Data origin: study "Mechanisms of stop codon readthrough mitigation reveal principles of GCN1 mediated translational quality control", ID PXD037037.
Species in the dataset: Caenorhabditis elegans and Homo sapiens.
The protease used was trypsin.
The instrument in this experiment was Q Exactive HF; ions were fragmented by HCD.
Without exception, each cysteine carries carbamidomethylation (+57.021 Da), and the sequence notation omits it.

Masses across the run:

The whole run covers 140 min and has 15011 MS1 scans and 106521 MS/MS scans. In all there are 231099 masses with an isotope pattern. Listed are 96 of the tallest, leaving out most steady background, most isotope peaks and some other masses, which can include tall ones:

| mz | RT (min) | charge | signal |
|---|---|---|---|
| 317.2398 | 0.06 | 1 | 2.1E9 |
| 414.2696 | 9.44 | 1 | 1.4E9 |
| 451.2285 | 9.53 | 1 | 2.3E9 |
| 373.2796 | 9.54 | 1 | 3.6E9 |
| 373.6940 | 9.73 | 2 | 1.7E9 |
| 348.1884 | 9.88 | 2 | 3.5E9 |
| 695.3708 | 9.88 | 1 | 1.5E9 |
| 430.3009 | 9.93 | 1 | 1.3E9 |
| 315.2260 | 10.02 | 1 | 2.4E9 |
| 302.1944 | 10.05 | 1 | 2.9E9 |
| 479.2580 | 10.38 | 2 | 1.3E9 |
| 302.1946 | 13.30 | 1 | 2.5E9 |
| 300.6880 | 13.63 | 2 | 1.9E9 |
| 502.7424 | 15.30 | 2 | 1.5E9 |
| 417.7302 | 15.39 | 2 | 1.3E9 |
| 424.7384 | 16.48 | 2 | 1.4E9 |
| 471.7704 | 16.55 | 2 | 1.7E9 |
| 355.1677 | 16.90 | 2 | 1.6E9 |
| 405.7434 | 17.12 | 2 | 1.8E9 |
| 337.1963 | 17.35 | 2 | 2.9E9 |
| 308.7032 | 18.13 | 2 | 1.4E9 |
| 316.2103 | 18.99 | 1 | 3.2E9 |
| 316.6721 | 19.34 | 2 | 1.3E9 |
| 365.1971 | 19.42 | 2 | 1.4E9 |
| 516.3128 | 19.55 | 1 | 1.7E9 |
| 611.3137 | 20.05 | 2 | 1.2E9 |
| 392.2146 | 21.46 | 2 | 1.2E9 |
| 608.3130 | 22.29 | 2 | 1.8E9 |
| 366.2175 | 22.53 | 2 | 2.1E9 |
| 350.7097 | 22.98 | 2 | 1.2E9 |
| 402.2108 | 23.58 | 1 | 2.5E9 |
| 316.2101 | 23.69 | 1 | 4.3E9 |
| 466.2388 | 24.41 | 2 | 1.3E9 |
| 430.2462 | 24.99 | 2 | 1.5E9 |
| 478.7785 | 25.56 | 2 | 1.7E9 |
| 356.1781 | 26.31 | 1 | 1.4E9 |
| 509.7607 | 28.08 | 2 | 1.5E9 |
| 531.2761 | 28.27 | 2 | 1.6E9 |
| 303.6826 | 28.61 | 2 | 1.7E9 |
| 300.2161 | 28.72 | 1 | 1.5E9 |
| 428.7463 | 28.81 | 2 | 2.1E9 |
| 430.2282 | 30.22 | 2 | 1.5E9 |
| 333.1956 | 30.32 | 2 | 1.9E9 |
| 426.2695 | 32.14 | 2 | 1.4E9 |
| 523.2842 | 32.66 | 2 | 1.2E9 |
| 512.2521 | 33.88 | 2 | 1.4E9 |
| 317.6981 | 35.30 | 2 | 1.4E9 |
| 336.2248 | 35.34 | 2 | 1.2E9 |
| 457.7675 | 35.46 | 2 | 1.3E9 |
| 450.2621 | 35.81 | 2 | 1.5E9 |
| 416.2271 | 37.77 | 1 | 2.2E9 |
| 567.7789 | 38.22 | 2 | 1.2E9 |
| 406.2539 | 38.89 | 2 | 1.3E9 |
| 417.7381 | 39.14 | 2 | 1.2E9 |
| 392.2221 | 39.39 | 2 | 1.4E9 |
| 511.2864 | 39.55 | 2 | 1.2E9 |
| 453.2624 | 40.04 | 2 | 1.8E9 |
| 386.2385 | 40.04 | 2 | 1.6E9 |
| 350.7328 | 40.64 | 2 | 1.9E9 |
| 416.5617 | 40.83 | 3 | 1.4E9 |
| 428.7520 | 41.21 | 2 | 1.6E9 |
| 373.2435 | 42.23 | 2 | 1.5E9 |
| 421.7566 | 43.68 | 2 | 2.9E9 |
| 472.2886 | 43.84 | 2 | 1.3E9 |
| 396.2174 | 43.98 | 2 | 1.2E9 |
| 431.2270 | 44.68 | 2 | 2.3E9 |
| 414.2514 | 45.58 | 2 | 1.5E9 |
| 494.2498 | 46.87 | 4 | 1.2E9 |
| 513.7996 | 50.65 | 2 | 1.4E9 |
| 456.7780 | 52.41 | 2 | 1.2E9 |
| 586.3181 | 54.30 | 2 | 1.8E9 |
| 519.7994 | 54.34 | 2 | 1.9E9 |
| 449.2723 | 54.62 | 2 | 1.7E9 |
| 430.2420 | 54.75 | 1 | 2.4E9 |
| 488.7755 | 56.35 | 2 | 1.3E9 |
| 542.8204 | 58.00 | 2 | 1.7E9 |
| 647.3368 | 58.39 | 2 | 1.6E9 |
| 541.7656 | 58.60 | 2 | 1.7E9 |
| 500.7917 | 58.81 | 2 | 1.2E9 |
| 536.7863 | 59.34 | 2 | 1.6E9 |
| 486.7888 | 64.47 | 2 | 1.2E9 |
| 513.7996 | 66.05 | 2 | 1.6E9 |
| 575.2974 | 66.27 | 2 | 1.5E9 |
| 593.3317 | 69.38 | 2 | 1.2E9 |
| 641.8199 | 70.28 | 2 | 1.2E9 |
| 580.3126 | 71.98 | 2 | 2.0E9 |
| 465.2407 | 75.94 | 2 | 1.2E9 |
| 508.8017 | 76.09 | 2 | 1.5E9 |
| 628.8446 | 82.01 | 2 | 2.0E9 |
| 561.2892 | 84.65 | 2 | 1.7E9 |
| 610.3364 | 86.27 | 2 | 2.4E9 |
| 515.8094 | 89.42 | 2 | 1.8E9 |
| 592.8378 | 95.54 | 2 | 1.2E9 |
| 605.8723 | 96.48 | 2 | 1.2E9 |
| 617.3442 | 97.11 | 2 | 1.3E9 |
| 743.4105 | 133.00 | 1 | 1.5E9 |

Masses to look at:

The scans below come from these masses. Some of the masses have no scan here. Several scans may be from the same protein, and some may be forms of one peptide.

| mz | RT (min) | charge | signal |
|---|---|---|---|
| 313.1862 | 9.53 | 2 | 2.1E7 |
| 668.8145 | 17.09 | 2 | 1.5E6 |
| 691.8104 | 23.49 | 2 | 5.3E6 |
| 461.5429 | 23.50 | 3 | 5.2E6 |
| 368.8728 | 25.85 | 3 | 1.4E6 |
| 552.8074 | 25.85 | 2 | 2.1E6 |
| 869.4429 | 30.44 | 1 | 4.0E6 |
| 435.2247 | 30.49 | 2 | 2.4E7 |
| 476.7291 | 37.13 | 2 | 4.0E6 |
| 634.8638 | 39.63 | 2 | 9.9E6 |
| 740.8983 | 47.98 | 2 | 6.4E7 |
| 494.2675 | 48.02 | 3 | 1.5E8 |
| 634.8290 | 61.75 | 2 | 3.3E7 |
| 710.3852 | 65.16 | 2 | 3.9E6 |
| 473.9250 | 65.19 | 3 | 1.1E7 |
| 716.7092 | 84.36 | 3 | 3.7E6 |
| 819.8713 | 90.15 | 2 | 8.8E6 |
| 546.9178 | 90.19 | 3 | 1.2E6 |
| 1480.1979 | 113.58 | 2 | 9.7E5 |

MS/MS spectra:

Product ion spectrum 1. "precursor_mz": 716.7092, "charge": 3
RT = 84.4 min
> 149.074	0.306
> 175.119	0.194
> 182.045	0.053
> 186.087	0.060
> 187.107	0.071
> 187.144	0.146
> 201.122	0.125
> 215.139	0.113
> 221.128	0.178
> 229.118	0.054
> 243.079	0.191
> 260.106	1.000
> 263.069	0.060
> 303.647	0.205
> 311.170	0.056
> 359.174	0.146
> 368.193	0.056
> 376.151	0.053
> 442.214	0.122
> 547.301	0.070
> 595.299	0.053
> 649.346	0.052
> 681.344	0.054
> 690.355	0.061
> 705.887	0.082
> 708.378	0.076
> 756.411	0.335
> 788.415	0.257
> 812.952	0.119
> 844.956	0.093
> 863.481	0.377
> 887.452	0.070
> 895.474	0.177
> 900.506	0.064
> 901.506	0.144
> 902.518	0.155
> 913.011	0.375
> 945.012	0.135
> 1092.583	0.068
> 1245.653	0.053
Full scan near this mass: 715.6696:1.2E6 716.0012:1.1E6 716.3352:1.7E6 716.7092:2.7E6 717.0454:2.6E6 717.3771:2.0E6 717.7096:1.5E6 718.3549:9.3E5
Plausible peptides:
1. MQVTITLTSPIIREENM[Oxidation]R (fairly high, 90%)
From: Zinc finger RNA-binding protein (ZFR, Q96KR1, Homo sapiens)
Fragment matches:
> 149.074	0.306 (unknown)
> 175.119	0.194 (y1)
> 182.045	0.053 (unknown)
> 186.087	0.060 (unknown)
> 187.107	0.071 (unknown)
> 187.144	0.146 (unknown)
> 201.122	0.125 (unknown)
> 215.139	0.113 (unknown)
> 221.128	0.178 (unknown)
> 229.118	0.054 (unknown)
> 243.079	0.191 (b2-NH3)
> 260.106	1.000 (b2)
> 263.069	0.060 (unknown)
> 303.647	0.205 (unknown)
> 311.170	0.056 (unknown)
> 359.174	0.146 (b3)
> 368.193	0.056 (unknown)
> 376.151	0.053 (unknown)
> 442.214	0.122 (b4-H2O)
> 547.301	0.070 (unknown)
> 595.299	0.053 (unknown)
> 649.346	0.052 (y11-CH4SO²⁺)
> 681.344	0.054 (y11²⁺)
> 690.355	0.061 (unknown)
> 705.887	0.082 (unknown)
> 708.378	0.076 (unknown)
> 756.411	0.335 (y13-CH4SO²⁺)
> 788.415	0.257 (y13²⁺)
> 812.952	0.119 (y14-CH4SO²⁺)
> 844.956	0.093 (y14²⁺)
> 863.481	0.377 (y15-CH4SO²⁺)
> 887.452	0.070 (unknown)
> 895.474	0.177 (y15²⁺)
> 900.506	0.064 (unknown)
> 901.506	0.144 (unknown)
> 902.518	0.155 (unknown)
> 913.011	0.375 (y16-CH4SO²⁺)
> 945.012	0.135 (y16²⁺)
> 1092.583	0.068 (unknown)
> 1245.653	0.053 (unknown)

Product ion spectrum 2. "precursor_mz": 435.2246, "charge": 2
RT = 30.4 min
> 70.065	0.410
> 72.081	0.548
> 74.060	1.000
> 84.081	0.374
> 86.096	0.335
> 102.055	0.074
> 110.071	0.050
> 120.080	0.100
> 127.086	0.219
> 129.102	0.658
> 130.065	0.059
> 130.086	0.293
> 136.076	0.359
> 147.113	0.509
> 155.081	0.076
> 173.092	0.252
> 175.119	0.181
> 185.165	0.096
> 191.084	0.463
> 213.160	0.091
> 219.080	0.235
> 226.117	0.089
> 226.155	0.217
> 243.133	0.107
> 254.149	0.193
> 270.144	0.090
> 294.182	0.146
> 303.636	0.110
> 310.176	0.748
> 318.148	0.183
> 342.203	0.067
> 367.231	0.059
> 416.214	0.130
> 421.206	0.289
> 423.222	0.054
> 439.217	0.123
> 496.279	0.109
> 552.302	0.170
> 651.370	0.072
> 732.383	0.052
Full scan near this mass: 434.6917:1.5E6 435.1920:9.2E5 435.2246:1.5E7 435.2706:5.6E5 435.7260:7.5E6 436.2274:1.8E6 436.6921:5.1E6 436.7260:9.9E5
Plausible peptides:
1. M[Oxidation]AVIEYK (high, 99%)
From: Large ribosomal subunit protein bL17m (MRPL17, Q9NRX2, Homo sapiens)
Fragment matches:
> 70.065	0.410 (unknown)
> 72.081	0.548 (imm(V))
> 74.060	1.000 (unknown)
> 84.081	0.374 (imm(K-NH3))
> 86.096	0.335 (imm(L/I))
> 102.055	0.074 (imm(E))
> 110.071	0.050 (unknown)
> 120.080	0.100 (unknown)
> 127.086	0.219 (unknown)
> 129.102	0.658 (y1-H2O)
> 130.065	0.059 (unknown)
> 130.086	0.293 (y1-NH3)
> 136.076	0.359 (imm(Y))
> 147.113	0.509 (y1)
> 155.081	0.076 (b2-CH4SO)
> 173.092	0.252 (unknown)
> 175.119	0.181 (unknown)
> 185.165	0.096 (int(VI-CO))
> 191.084	0.463 (a2)
> 213.160	0.091 (int(VI))
> 219.080	0.235 (b2)
> 226.117	0.089 (unknown)
> 226.155	0.217 (unknown)
> 243.133	0.107 (int(IE))
> 254.149	0.193 (b3-CH4SO)
> 270.144	0.090 (unknown)
> 294.182	0.146 (unknown)
> 303.636	0.110 (unknown)
> 310.176	0.748 (y2)
> 318.148	0.183 (b3)
> 342.203	0.067 (int(VIE))
> 367.231	0.059 (b4-CH4SO)
> 416.214	0.130 (unknown)
> 421.206	0.289 (y3-H2O)
> 423.222	0.054 (unknown)
> 439.217	0.123 (y3)
> 496.279	0.109 (b5-CH4SO)
> 552.302	0.170 (y4)
> 651.370	0.072 (y5)
> 732.383	0.052 (unknown)

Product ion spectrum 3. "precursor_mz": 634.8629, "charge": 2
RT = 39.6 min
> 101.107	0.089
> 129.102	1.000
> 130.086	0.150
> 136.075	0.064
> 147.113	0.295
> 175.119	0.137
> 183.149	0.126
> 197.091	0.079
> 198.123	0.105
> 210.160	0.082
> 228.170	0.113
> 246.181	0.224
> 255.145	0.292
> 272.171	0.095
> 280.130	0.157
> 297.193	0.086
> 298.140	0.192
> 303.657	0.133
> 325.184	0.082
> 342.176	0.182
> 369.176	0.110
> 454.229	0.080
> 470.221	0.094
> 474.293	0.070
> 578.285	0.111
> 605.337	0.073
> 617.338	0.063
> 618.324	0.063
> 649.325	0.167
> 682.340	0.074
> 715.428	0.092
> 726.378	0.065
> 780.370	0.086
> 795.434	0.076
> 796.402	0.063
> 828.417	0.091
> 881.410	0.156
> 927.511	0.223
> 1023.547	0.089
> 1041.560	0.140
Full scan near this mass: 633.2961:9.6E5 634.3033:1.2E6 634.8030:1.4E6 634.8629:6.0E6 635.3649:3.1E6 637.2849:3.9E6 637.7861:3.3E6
Plausible peptides:
1. KVNPDLQVEVK (high, 99%)
From: Zinc finger RNA-binding protein (ZFR, Q96KR1, Homo sapiens)
Fragment matches:
> 101.107	0.089 (a1)
> 129.102	1.000 (y1-H2O)
> 130.086	0.150 (y1-NH3)
> 136.075	0.064 (unknown)
> 147.113	0.295 (y1)
> 175.119	0.137 (unknown)
> 183.149	0.126 (unknown)
> 197.091	0.079 (unknown)
> 198.123	0.105 (unknown)
> 210.160	0.082 (b2-H2O)
> 228.170	0.113 (b2)
> 246.181	0.224 (y2)
> 255.145	0.292 (unknown)
> 272.171	0.095 (unknown)
> 280.130	0.157 (unknown)
> 297.193	0.086 (unknown)
> 298.140	0.192 (unknown)
> 303.657	0.133 (unknown)
> 325.184	0.082 (b3-NH3)
> 342.176	0.182 (unknown)
> 369.176	0.110 (unknown)
> 454.229	0.080 (int(PDLQ))
> 470.221	0.094 (unknown)
> 474.293	0.070 (y4)
> 578.285	0.111 (unknown)
> 605.337	0.073 (unknown)
> 617.338	0.063 (unknown)
> 618.324	0.063 (unknown)
> 649.325	0.167 (unknown)
> 682.340	0.074 (int(PDLQVE))
> 715.428	0.092 (y6)
> 726.378	0.065 (unknown)
> 780.370	0.086 (unknown)
> 795.434	0.076 (b7)
> 796.402	0.063 (unknown)
> 828.417	0.091 (unknown)
> 881.410	0.156 (unknown)
> 927.511	0.223 (y8)
> 1023.547	0.089 (b9)
> 1041.560	0.140 (y9)

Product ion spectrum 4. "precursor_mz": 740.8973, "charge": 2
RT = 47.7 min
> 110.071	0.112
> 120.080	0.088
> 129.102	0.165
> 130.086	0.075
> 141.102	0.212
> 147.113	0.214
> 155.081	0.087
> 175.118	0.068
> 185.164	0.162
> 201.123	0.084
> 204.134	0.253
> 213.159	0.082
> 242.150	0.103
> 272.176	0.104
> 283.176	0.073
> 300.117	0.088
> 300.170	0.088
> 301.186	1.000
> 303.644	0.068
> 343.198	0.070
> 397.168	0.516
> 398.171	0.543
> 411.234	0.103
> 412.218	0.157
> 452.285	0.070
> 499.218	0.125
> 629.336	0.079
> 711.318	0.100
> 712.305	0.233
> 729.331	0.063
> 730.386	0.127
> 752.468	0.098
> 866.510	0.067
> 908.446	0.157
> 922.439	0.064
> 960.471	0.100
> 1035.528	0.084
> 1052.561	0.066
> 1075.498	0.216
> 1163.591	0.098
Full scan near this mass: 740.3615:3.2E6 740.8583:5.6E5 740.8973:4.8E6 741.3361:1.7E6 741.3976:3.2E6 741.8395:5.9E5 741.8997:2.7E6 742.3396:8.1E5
Plausible peptides:
1. QTFTHNPLLQPGK (high, 99%)
From: Mitochondrial inner membrane protein OXA1L (OXA1L, Q15070, Homo sapiens)
Fragment matches:
> 110.071	0.112 (imm(H))
> 120.080	0.088 (imm(F))
> 129.102	0.165 (y1-H2O)
> 130.086	0.075 (y1-NH3)
> 141.102	0.212 (unknown)
> 147.113	0.214 (y1)
> 155.081	0.087 (int(PG))
> 175.118	0.068 (unknown)
> 185.164	0.162 (unknown)
> 201.123	0.084 (unknown)
> 204.134	0.253 (y2)
> 213.159	0.082 (unknown)
> 242.150	0.103 (int(LQ))
> 272.176	0.104 (unknown)
> 283.176	0.073 (y3-H2O)
> 300.117	0.088 (unknown)
> 300.170	0.088 (unknown)
> 301.186	1.000 (y3)
> 303.644	0.068 (unknown)
> 343.198	0.070 (unknown)
> 397.168	0.516 (unknown)
> 398.171	0.543 (unknown)
> 411.234	0.103 (y4-H2O)
> 412.218	0.157 (y4-NH3)
> 452.285	0.070 (int(PLLQ))
> 499.218	0.125 (unknown)
> 629.336	0.079 (unknown)
> 711.318	0.100 (b6-H2O)
> 712.305	0.233 (b6-NH3)
> 729.331	0.063 (b6)
> 730.386	0.127 (unknown)
> 752.468	0.098 (y7)
> 866.510	0.067 (y8)
> 908.446	0.157 (unknown)
> 922.439	0.064 (b8-NH3)
> 960.471	0.100 (unknown)
> 1035.528	0.084 (b9-NH3)
> 1052.561	0.066 (unknown)
> 1075.498	0.216 (unknown)
> 1163.591	0.098 (b10-NH3)

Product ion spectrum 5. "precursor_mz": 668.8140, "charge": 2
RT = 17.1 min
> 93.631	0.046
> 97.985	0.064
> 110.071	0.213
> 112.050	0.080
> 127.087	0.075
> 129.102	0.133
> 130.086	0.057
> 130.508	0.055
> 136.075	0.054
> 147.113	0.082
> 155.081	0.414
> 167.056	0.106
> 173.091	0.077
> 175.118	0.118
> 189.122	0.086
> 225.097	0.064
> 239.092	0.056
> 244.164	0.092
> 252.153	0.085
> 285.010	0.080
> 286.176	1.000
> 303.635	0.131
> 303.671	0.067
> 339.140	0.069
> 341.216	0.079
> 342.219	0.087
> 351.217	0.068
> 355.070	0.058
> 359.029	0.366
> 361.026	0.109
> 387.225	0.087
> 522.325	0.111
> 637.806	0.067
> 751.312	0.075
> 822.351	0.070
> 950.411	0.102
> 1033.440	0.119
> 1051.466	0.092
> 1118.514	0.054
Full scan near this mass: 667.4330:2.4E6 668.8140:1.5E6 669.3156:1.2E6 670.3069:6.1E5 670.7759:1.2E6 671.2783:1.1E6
Plausible peptides:
1. SNHSSHTAQTPGI (high, 99%)
From: Large ribosomal subunit protein bL17m (MRPL17, Q9NRX2, Homo sapiens)
Fragment matches:
> 93.631	0.046 (unknown)
> 97.985	0.064 (unknown)
> 110.071	0.213 (imm(H))
> 112.050	0.080 (unknown)
> 127.087	0.075 (int(PG-CO))
> 129.102	0.133 (unknown)
> 130.086	0.057 (unknown)
> 130.508	0.055 (unknown)
> 136.075	0.054 (unknown)
> 147.113	0.082 (unknown)
> 155.081	0.414 (int(PG))
> 167.056	0.106 (unknown)
> 173.091	0.077 (int(TA))
> 175.118	0.118 (unknown)
> 189.122	0.086 (y2)
> 225.097	0.064 (int(HS))
> 239.092	0.056 (unknown)
> 244.164	0.092 (unknown)
> 252.153	0.085 (unknown)
> 285.010	0.080 (unknown)
> 286.176	1.000 (y3)
> 303.635	0.131 (unknown)
> 303.671	0.067 (unknown)
> 339.140	0.069 (b3)
> 341.216	0.079 (unknown)
> 342.219	0.087 (unknown)
> 351.217	0.068 (unknown)
> 355.070	0.058 (unknown)
> 359.029	0.366 (unknown)
> 361.026	0.109 (unknown)
> 387.225	0.087 (y4)
> 522.325	0.111 (unknown)
> 637.806	0.067 (unknown)
> 751.312	0.075 (b7)
> 822.351	0.070 (b8)
> 950.411	0.102 (b9)
> 1033.440	0.119 (b10-H2O)
> 1051.466	0.092 (b10)
> 1118.514	0.054 (y11-NH3)

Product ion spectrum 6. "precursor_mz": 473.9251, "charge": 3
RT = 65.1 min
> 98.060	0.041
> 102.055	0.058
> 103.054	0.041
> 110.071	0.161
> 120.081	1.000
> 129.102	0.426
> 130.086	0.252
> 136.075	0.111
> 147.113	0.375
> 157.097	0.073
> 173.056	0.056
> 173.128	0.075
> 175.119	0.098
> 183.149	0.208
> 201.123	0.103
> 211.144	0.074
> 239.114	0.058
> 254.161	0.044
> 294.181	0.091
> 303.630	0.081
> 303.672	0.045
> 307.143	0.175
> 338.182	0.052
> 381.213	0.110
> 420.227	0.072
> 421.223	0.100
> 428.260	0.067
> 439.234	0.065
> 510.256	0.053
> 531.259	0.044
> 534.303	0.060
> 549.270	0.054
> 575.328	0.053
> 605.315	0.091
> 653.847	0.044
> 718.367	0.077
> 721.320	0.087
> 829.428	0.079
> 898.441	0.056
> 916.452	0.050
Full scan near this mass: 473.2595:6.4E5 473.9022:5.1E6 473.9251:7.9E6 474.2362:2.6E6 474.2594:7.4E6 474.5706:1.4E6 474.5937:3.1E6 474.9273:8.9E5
Plausible peptides:
1. LPPREGFLESFK (high, 99%)
From: Mitochondrial inner membrane protein OXA1L (OXA1L, Q15070, Homo sapiens)
Fragment matches:
> 98.060	0.041 (unknown)
> 102.055	0.058 (imm(E))
> 103.054	0.041 (unknown)
> 110.071	0.161 (unknown)
> 120.081	1.000 (imm(F))
> 129.102	0.426 (y1-H2O)
> 130.086	0.252 (y1-NH3)
> 136.075	0.111 (unknown)
> 147.113	0.375 (y1)
> 157.097	0.073 (unknown)
> 173.056	0.056 (unknown)
> 173.128	0.075 (unknown)
> 175.119	0.098 (unknown)
> 183.149	0.208 (a2)
> 201.123	0.103 (unknown)
> 211.144	0.074 (b2)
> 239.114	0.058 (unknown)
> 254.161	0.044 (int(PR))
> 294.181	0.091 (y2)
> 303.630	0.081 (unknown)
> 303.672	0.045 (unknown)
> 307.143	0.175 (unknown)
> 338.182	0.052 (unknown)
> 381.213	0.110 (y3)
> 420.227	0.072 (unknown)
> 421.223	0.100 (unknown)
> 428.260	0.067 (unknown)
> 439.234	0.065 (unknown)
> 510.256	0.053 (y4)
> 531.259	0.044 (unknown)
> 534.303	0.060 (unknown)
> 549.270	0.054 (unknown)
> 575.328	0.053 (b5-H2O)
> 605.315	0.091 (y10²⁺)
> 653.847	0.044 (y11²⁺)
> 718.367	0.077 (unknown)
> 721.320	0.087 (unknown)
> 829.428	0.079 (unknown)
> 898.441	0.056 (unknown)
> 916.452	0.050 (unknown)

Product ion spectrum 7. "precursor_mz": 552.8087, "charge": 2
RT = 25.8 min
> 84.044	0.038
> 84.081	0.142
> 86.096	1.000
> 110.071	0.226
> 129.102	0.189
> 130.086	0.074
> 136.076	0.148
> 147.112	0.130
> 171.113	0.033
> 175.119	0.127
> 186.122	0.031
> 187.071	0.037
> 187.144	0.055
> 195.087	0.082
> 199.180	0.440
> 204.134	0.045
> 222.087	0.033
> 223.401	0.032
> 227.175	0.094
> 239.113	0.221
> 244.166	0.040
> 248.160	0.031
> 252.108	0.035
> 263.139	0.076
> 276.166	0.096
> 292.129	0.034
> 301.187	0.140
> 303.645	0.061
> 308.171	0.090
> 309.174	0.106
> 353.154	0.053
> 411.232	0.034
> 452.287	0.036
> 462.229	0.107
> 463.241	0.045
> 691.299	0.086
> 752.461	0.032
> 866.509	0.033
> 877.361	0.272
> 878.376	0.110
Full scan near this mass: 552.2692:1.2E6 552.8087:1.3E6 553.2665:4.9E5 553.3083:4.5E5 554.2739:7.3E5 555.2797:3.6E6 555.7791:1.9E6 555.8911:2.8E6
Against scan 4, this peptide measures about 376.18 Da lighter. Recurring here: scan 4's y1, y2, y3, y7 and y8. Shifted by that mass: scan 4's b6 to 353.154 (b3 here).
Plausible peptides:
1. THNPLLQPGK (high, 99%)
From: Mitochondrial inner membrane protein OXA1L (OXA1L, Q15070, Homo sapiens)
Fragment matches:
> 84.044	0.038 (imm(Q-NH3))
> 84.081	0.142 (imm(K-NH3))
> 86.096	1.000 (imm(L/I))
> 110.071	0.226 (imm(H))
> 129.102	0.189 (y1-H2O)
> 130.086	0.074 (y1-NH3)
> 136.076	0.148 (unknown)
> 147.112	0.130 (y1)
> 171.113	0.033 (unknown)
> 175.119	0.127 (unknown)
> 186.122	0.031 (y2-H2O)
> 187.071	0.037 (unknown)
> 187.144	0.055 (unknown)
> 195.087	0.082 (unknown)
> 199.180	0.440 (int(LL-CO))
> 204.134	0.045 (y2)
> 222.087	0.033 (unknown)
> 223.401	0.032 (unknown)
> 227.175	0.094 (int(LL))
> 239.113	0.221 (b2)
> 244.166	0.040 (unknown)
> 248.160	0.031 (unknown)
> 252.108	0.035 (int(HN))
> 263.139	0.076 (unknown)
> 276.166	0.096 (unknown)
> 292.129	0.034 (unknown)
> 301.187	0.140 (y3)
> 303.645	0.061 (unknown)
> 308.171	0.090 (unknown)
> 309.174	0.106 (unknown)
> 353.154	0.053 (b3)
> 411.232	0.034 (y4-H2O)
> 452.287	0.036 (int(PLLQ))
> 462.229	0.107 (unknown)
> 463.241	0.045 (unknown)
> 691.299	0.086 (unknown)
> 752.461	0.032 (y7)
> 866.509	0.033 (y8)
> 877.361	0.272 (unknown)
> 878.376	0.110 (unknown)

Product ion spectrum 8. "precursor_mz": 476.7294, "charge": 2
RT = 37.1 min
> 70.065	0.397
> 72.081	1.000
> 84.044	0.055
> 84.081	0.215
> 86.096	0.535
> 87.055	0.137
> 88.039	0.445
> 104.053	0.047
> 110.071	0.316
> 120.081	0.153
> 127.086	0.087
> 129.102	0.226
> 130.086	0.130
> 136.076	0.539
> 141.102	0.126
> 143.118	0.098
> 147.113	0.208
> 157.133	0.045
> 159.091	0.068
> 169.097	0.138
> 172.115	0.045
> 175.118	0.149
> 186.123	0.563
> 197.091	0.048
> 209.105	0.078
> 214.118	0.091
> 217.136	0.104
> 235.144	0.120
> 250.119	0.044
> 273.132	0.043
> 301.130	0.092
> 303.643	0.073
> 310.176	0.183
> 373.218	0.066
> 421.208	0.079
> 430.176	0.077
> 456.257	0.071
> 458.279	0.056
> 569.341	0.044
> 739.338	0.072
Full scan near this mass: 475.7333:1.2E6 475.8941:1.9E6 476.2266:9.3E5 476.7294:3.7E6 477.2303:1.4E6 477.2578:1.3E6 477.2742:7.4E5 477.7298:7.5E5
Plausible peptides:
1. NVNWEYK (fairly high, 85%)
From: Peptidylprolyl isomerase domain and WD repeat-containing protein 1 (PPWD1, Q96BP3, Homo sapiens)
Fragment matches:
> 70.065	0.397 (unknown)
> 72.081	1.000 (imm(V))
> 84.044	0.055 (imm(E-H2O))
> 84.081	0.215 (imm(K-NH3))
> 86.096	0.535 (unknown)
> 87.055	0.137 (a1)
> 88.039	0.445 (unknown)
> 104.053	0.047 (unknown)
> 110.071	0.316 (unknown)
> 120.081	0.153 (unknown)
> 127.086	0.087 (unknown)
> 129.102	0.226 (y1-H2O)
> 130.086	0.130 (y1-NH3)
> 136.076	0.539 (imm(Y))
> 141.102	0.126 (unknown)
> 143.118	0.098 (unknown)
> 147.113	0.208 (y1)
> 157.133	0.045 (unknown)
> 159.091	0.068 (imm(W))
> 169.097	0.138 (unknown)
> 172.115	0.045 (unknown)
> 175.118	0.149 (unknown)
> 186.123	0.563 (a2)
> 197.091	0.048 (b2-NH3)
> 209.105	0.078 (unknown)
> 214.118	0.091 (b2)
> 217.136	0.104 (unknown)
> 235.144	0.120 (unknown)
> 250.119	0.044 (unknown)
> 273.132	0.043 (int(NW-CO))
> 301.130	0.092 (int(NW))
> 303.643	0.073 (unknown)
> 310.176	0.183 (y2)
> 373.218	0.066 (unknown)
> 421.208	0.079 (y3-H2O)
> 430.176	0.077 (unknown)
> 456.257	0.071 (unknown)
> 458.279	0.056 (unknown)
> 569.341	0.044 (unknown)
> 739.338	0.072 (y5)

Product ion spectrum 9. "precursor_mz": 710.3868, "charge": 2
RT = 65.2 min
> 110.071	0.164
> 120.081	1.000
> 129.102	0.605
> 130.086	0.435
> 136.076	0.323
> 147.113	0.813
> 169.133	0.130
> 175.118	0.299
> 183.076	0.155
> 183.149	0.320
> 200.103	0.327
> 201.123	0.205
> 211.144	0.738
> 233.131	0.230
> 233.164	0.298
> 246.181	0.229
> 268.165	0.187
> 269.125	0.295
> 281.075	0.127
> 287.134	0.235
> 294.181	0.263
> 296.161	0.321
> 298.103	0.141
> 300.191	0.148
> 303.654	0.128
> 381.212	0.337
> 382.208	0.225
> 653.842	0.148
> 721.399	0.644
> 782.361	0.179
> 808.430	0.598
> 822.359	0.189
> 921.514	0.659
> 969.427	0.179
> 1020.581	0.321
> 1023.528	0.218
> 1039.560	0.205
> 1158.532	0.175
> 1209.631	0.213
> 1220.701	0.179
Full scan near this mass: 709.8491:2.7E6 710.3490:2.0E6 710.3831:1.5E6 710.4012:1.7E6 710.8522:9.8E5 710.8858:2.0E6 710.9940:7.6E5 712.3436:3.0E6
Same neutral mass as scan 6, in a different charge state and at about the same time. The peaks in common include scan 6's b2, y1, y2, y3 and y11²⁺.
Plausible peptides:
1. LPPREGFLESFK (fairly high, 90%)
From: Mitochondrial inner membrane protein OXA1L (OXA1L, Q15070, Homo sapiens)
Fragment matches:
> 110.071	0.164 (unknown)
> 120.081	1.000 (imm(F))
> 129.102	0.605 (y1-H2O)
> 130.086	0.435 (y1-NH3)
> 136.076	0.323 (unknown)
> 147.113	0.813 (y1)
> 169.133	0.130 (unknown)
> 175.118	0.299 (unknown)
> 183.076	0.155 (unknown)
> 183.149	0.320 (a2)
> 200.103	0.327 (unknown)
> 201.123	0.205 (unknown)
> 211.144	0.738 (b2)
> 233.131	0.230 (unknown)
> 233.164	0.298 (unknown)
> 246.181	0.229 (unknown)
> 268.165	0.187 (unknown)
> 269.125	0.295 (unknown)
> 281.075	0.127 (unknown)
> 287.134	0.235 (unknown)
> 294.181	0.263 (y2)
> 296.161	0.321 (unknown)
> 298.103	0.141 (unknown)
> 300.191	0.148 (unknown)
> 303.654	0.128 (unknown)
> 381.212	0.337 (y3)
> 382.208	0.225 (unknown)
> 653.842	0.148 (y11²⁺)
> 721.399	0.644 (unknown)
> 782.361	0.179 (unknown)
> 808.430	0.598 (unknown)
> 822.359	0.189 (unknown)
> 921.514	0.659 (unknown)
> 969.427	0.179 (unknown)
> 1020.581	0.321 (unknown)
> 1023.528	0.218 (unknown)
> 1039.560	0.205 (b9)
> 1158.532	0.175 (unknown)
> 1209.631	0.213 (y10)
> 1220.701	0.179 (unknown)
Likely also present: AQSLVISPPAPSPR, charge 2, m/z 710.40; its peaks: y1 at 175.118; b2 at 200.103; b3 at 287.134; y7 at 721.399; y8 at 808.430; y9 at 921.514; y10 at 1020.581; y12 at 1220.701

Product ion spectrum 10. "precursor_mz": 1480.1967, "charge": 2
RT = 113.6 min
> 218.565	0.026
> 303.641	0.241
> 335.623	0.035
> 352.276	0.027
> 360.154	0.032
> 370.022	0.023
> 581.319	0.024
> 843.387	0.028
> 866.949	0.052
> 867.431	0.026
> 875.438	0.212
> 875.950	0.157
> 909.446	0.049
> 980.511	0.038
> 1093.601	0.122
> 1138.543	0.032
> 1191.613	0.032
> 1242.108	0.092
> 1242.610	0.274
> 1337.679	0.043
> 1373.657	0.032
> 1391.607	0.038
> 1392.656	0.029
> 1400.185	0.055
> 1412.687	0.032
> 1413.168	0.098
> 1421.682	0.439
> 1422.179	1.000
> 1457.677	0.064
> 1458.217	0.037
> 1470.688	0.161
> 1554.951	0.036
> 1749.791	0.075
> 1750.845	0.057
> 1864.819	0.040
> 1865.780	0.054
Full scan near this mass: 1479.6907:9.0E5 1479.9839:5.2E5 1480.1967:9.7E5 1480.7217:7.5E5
Plausible peptides:
1. DPFDTLATMTDQ[Deamidated]QREDITSSAQFALR isolated at M+1 (low, 40%)
2. DPFDTLATMTDQQ[Deamidated]REDITSSAQFALR isolated at M+1 (low, 40%)
3. DPFDTLATMTDQQREDITSSAQFALR isolated at M+2 (very low, 5%)
The 1 Da shift has two readings: isotope or deamidation.
From: Zinc finger RNA-binding protein (ZFR, Q96KR1, Homo sapiens)
Fragment matches for the leading candidate:
> 218.565	0.026 (unknown)
> 303.641	0.241 (unknown)
> 335.623	0.035 (unknown)
> 352.276	0.027 (unknown)
> 360.154	0.032 (b3)
> 370.022	0.023 (unknown)
> 581.319	0.024 (unknown)
> 843.387	0.028 (b8-H2O)
> 866.949	0.052 (y15-H2O²⁺)
> 867.431	0.026 (y15-NH3²⁺)
> 875.438	0.212 (unknown)
> 875.950	0.157 (y15²⁺)
> 909.446	0.049 (unknown)
> 980.511	0.038 (y9)
> 1093.601	0.122 (y10)
> 1138.543	0.032 (unknown)
> 1191.613	0.032 (y11-NH3)
> 1242.108	0.092 (unknown)
> 1242.610	0.274 (y22²⁺)
> 1337.679	0.043 (y12)
> 1373.657	0.032 (y24²⁺)
> 1391.607	0.038 (unknown)
> 1392.656	0.029 (b25²⁺)
> 1400.185	0.055 (unknown)
> 1412.687	0.032 (unknown)
> 1413.168	0.098 (y25-H2O²⁺)
> 1421.682	0.439 (unknown)
> 1422.179	1.000 (y25²⁺)
> 1457.677	0.064 (unknown)
> 1458.217	0.037 (unknown)
> 1470.688	0.161 (parent-H2O²⁺)
> 1554.951	0.036 (unknown)
> 1749.791	0.075 (unknown)
> 1750.845	0.057 (y15)
> 1864.819	0.040 (unknown)
> 1865.780	0.054 (b16)

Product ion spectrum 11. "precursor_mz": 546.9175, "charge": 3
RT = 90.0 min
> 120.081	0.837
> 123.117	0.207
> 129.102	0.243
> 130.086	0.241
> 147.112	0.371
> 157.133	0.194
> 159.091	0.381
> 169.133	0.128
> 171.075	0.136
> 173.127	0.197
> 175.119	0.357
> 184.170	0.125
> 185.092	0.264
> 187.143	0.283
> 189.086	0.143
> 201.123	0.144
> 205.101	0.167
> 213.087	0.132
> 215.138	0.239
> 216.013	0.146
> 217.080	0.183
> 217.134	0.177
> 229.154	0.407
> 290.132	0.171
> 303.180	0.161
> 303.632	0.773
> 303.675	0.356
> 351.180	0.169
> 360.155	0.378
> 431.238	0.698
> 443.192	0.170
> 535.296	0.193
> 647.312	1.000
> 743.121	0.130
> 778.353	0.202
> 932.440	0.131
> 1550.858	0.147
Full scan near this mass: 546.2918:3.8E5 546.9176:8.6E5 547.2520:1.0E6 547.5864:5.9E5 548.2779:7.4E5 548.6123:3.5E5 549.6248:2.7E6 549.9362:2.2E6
Plausible peptides:
1. DPFDTLATMTDQQR (high, 99%)
From: Zinc finger RNA-binding protein (ZFR, Q96KR1, Homo sapiens)
Fragment matches:
> 120.081	0.837 (imm(F))
> 123.117	0.207 (unknown)
> 129.102	0.243 (unknown)
> 130.086	0.241 (unknown)
> 147.112	0.371 (unknown)
> 157.133	0.194 (unknown)
> 159.091	0.381 (unknown)
> 169.133	0.128 (unknown)
> 171.075	0.136 (unknown)
> 173.127	0.197 (unknown)
> 175.119	0.357 (y1)
> 184.170	0.125 (unknown)
> 185.092	0.264 (a2)
> 187.143	0.283 (int(TL-CO))
> 189.086	0.143 (unknown)
> 201.123	0.144 (unknown)
> 205.101	0.167 (unknown)
> 213.087	0.132 (b2)
> 215.138	0.239 (int(TL))
> 216.013	0.146 (unknown)
> 217.080	0.183 (unknown)
> 217.134	0.177 (unknown)
> 229.154	0.407 (unknown)
> 290.132	0.171 (unknown)
> 303.180	0.161 (y2)
> 303.632	0.773 (unknown)
> 303.675	0.356 (unknown)
> 351.180	0.169 (unknown)
> 360.155	0.378 (b3)
> 431.238	0.698 (y3)
> 443.192	0.170 (unknown)
> 535.296	0.193 (unknown)
> 647.312	1.000 (y5)
> 743.121	0.130 (unknown)
> 778.353	0.202 (y6)
> 932.440	0.131 (y8-H2O)
> 1550.858	0.147 (unknown)

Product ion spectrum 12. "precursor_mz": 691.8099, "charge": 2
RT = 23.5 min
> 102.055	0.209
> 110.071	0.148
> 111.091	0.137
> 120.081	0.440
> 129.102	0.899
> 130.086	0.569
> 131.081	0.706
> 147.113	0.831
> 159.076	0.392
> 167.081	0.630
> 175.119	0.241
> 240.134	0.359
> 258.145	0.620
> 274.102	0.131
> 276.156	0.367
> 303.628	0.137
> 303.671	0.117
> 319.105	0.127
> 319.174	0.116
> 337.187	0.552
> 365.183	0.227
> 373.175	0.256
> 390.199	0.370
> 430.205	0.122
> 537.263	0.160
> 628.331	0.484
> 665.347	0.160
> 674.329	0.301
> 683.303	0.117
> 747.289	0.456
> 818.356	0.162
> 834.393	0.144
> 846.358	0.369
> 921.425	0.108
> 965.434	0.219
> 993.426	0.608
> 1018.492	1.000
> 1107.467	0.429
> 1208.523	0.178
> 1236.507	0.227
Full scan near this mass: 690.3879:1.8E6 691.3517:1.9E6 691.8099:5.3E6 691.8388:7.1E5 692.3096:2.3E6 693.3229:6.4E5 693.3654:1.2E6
Plausible peptides:
1. SADSDRDVFNEK (high, 99%)
From: Peptidylprolyl isomerase domain and WD repeat-containing protein 1 (PPWD1, Q96BP3, Homo sapiens)
Fragment matches:
> 102.055	0.209 (imm(E))
> 110.071	0.148 (unknown)
> 111.091	0.137 (unknown)
> 120.081	0.440 (imm(F))
> 129.102	0.899 (y1-H2O)
> 130.086	0.569 (y1-NH3)
> 131.081	0.706 (a2)
> 147.113	0.831 (y1)
> 159.076	0.392 (b2)
> 167.081	0.630 (unknown)
> 175.119	0.241 (unknown)
> 240.134	0.359 (unknown)
> 258.145	0.620 (y2-H2O)
> 274.102	0.131 (b3)
> 276.156	0.367 (y2)
> 303.628	0.137 (unknown)
> 303.671	0.117 (unknown)
> 319.105	0.127 (unknown)
> 319.174	0.116 (unknown)
> 337.187	0.552 (unknown)
> 365.183	0.227 (unknown)
> 373.175	0.256 (y3-NH3)
> 390.199	0.370 (y3)
> 430.205	0.122 (unknown)
> 537.263	0.160 (y4)
> 628.331	0.484 (unknown)
> 665.347	0.160 (unknown)
> 674.329	0.301 (unknown)
> 683.303	0.117 (parent-NH3²⁺)
> 747.289	0.456 (b7)
> 818.356	0.162 (unknown)
> 834.393	0.144 (unknown)
> 846.358	0.369 (b8)
> 921.425	0.108 (unknown)
> 965.434	0.219 (a9)
> 993.426	0.608 (b9)
> 1018.492	1.000 (unknown)
> 1107.467	0.429 (b10)
> 1208.523	0.178 (a11)
> 1236.507	0.227 (b11)

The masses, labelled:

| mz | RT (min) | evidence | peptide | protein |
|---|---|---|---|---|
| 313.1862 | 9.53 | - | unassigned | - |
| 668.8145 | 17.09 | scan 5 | SNHSSHTAQTPGI | MRPL17 |
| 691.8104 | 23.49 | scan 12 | SADSDRDVFNEK | PPWD1 |
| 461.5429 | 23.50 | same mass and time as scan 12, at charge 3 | SADSDRDVFNEK | PPWD1 |
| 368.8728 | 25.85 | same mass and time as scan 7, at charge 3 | THNPLLQPGK | OXA1L |
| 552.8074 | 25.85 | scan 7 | THNPLLQPGK | OXA1L |
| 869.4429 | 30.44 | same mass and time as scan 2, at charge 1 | M[Oxidation]AVIEYK | MRPL17 |
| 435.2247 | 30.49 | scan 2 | M[Oxidation]AVIEYK | MRPL17 |
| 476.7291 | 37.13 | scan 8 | NVNWEYK | PPWD1 |
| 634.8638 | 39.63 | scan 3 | KVNPDLQVEVK | ZFR |
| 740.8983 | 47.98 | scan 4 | QTFTHNPLLQPGK | OXA1L |
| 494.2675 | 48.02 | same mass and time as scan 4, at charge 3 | QTFTHNPLLQPGK | OXA1L |
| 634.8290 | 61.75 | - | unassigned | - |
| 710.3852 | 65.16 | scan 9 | LPPREGFLESFK | OXA1L |
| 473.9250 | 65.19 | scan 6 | LPPREGFLESFK | OXA1L |
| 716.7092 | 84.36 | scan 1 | MQVTITLTSPIIREENM[Oxidation]R | ZFR |
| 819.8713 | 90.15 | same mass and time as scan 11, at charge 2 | DPFDTLATMTDQQR | ZFR |
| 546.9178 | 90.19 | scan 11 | DPFDTLATMTDQQR | ZFR |
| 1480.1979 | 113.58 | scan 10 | DPFDTLATMTDQ[Deamidated]QREDITSSAQFALR isolated at M+1 (uncertain) | ZFR |

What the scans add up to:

- Scans 1, 3, 10 and 11: 4 peptides of Zinc finger RNA-binding protein (ZFR, Q96KR1, Homo sapiens). These scans cover residues 613-623, 861-878 and 994-1019 of its 1074 residues.
- Scans 2 and 5: 2 peptides of Large ribosomal subunit protein bL17m (MRPL17, Q9NRX2, Homo sapiens). These scans cover residues 120-126 and 163-175 of its 175 residues.
- Scans 4, 6, 7 and 9: 3 peptides of Mitochondrial inner membrane protein OXA1L (OXA1L, Q15070, Homo sapiens). These scans cover residues 355-366 and 399-411 of its 435 residues.
- Scans 8 and 12: 2 peptides of Peptidylprolyl isomerase domain and WD repeat-containing protein 1 (PPWD1, Q96BP3, Homo sapiens). These scans cover residues 262-268 and 461-472 of its 646 residues.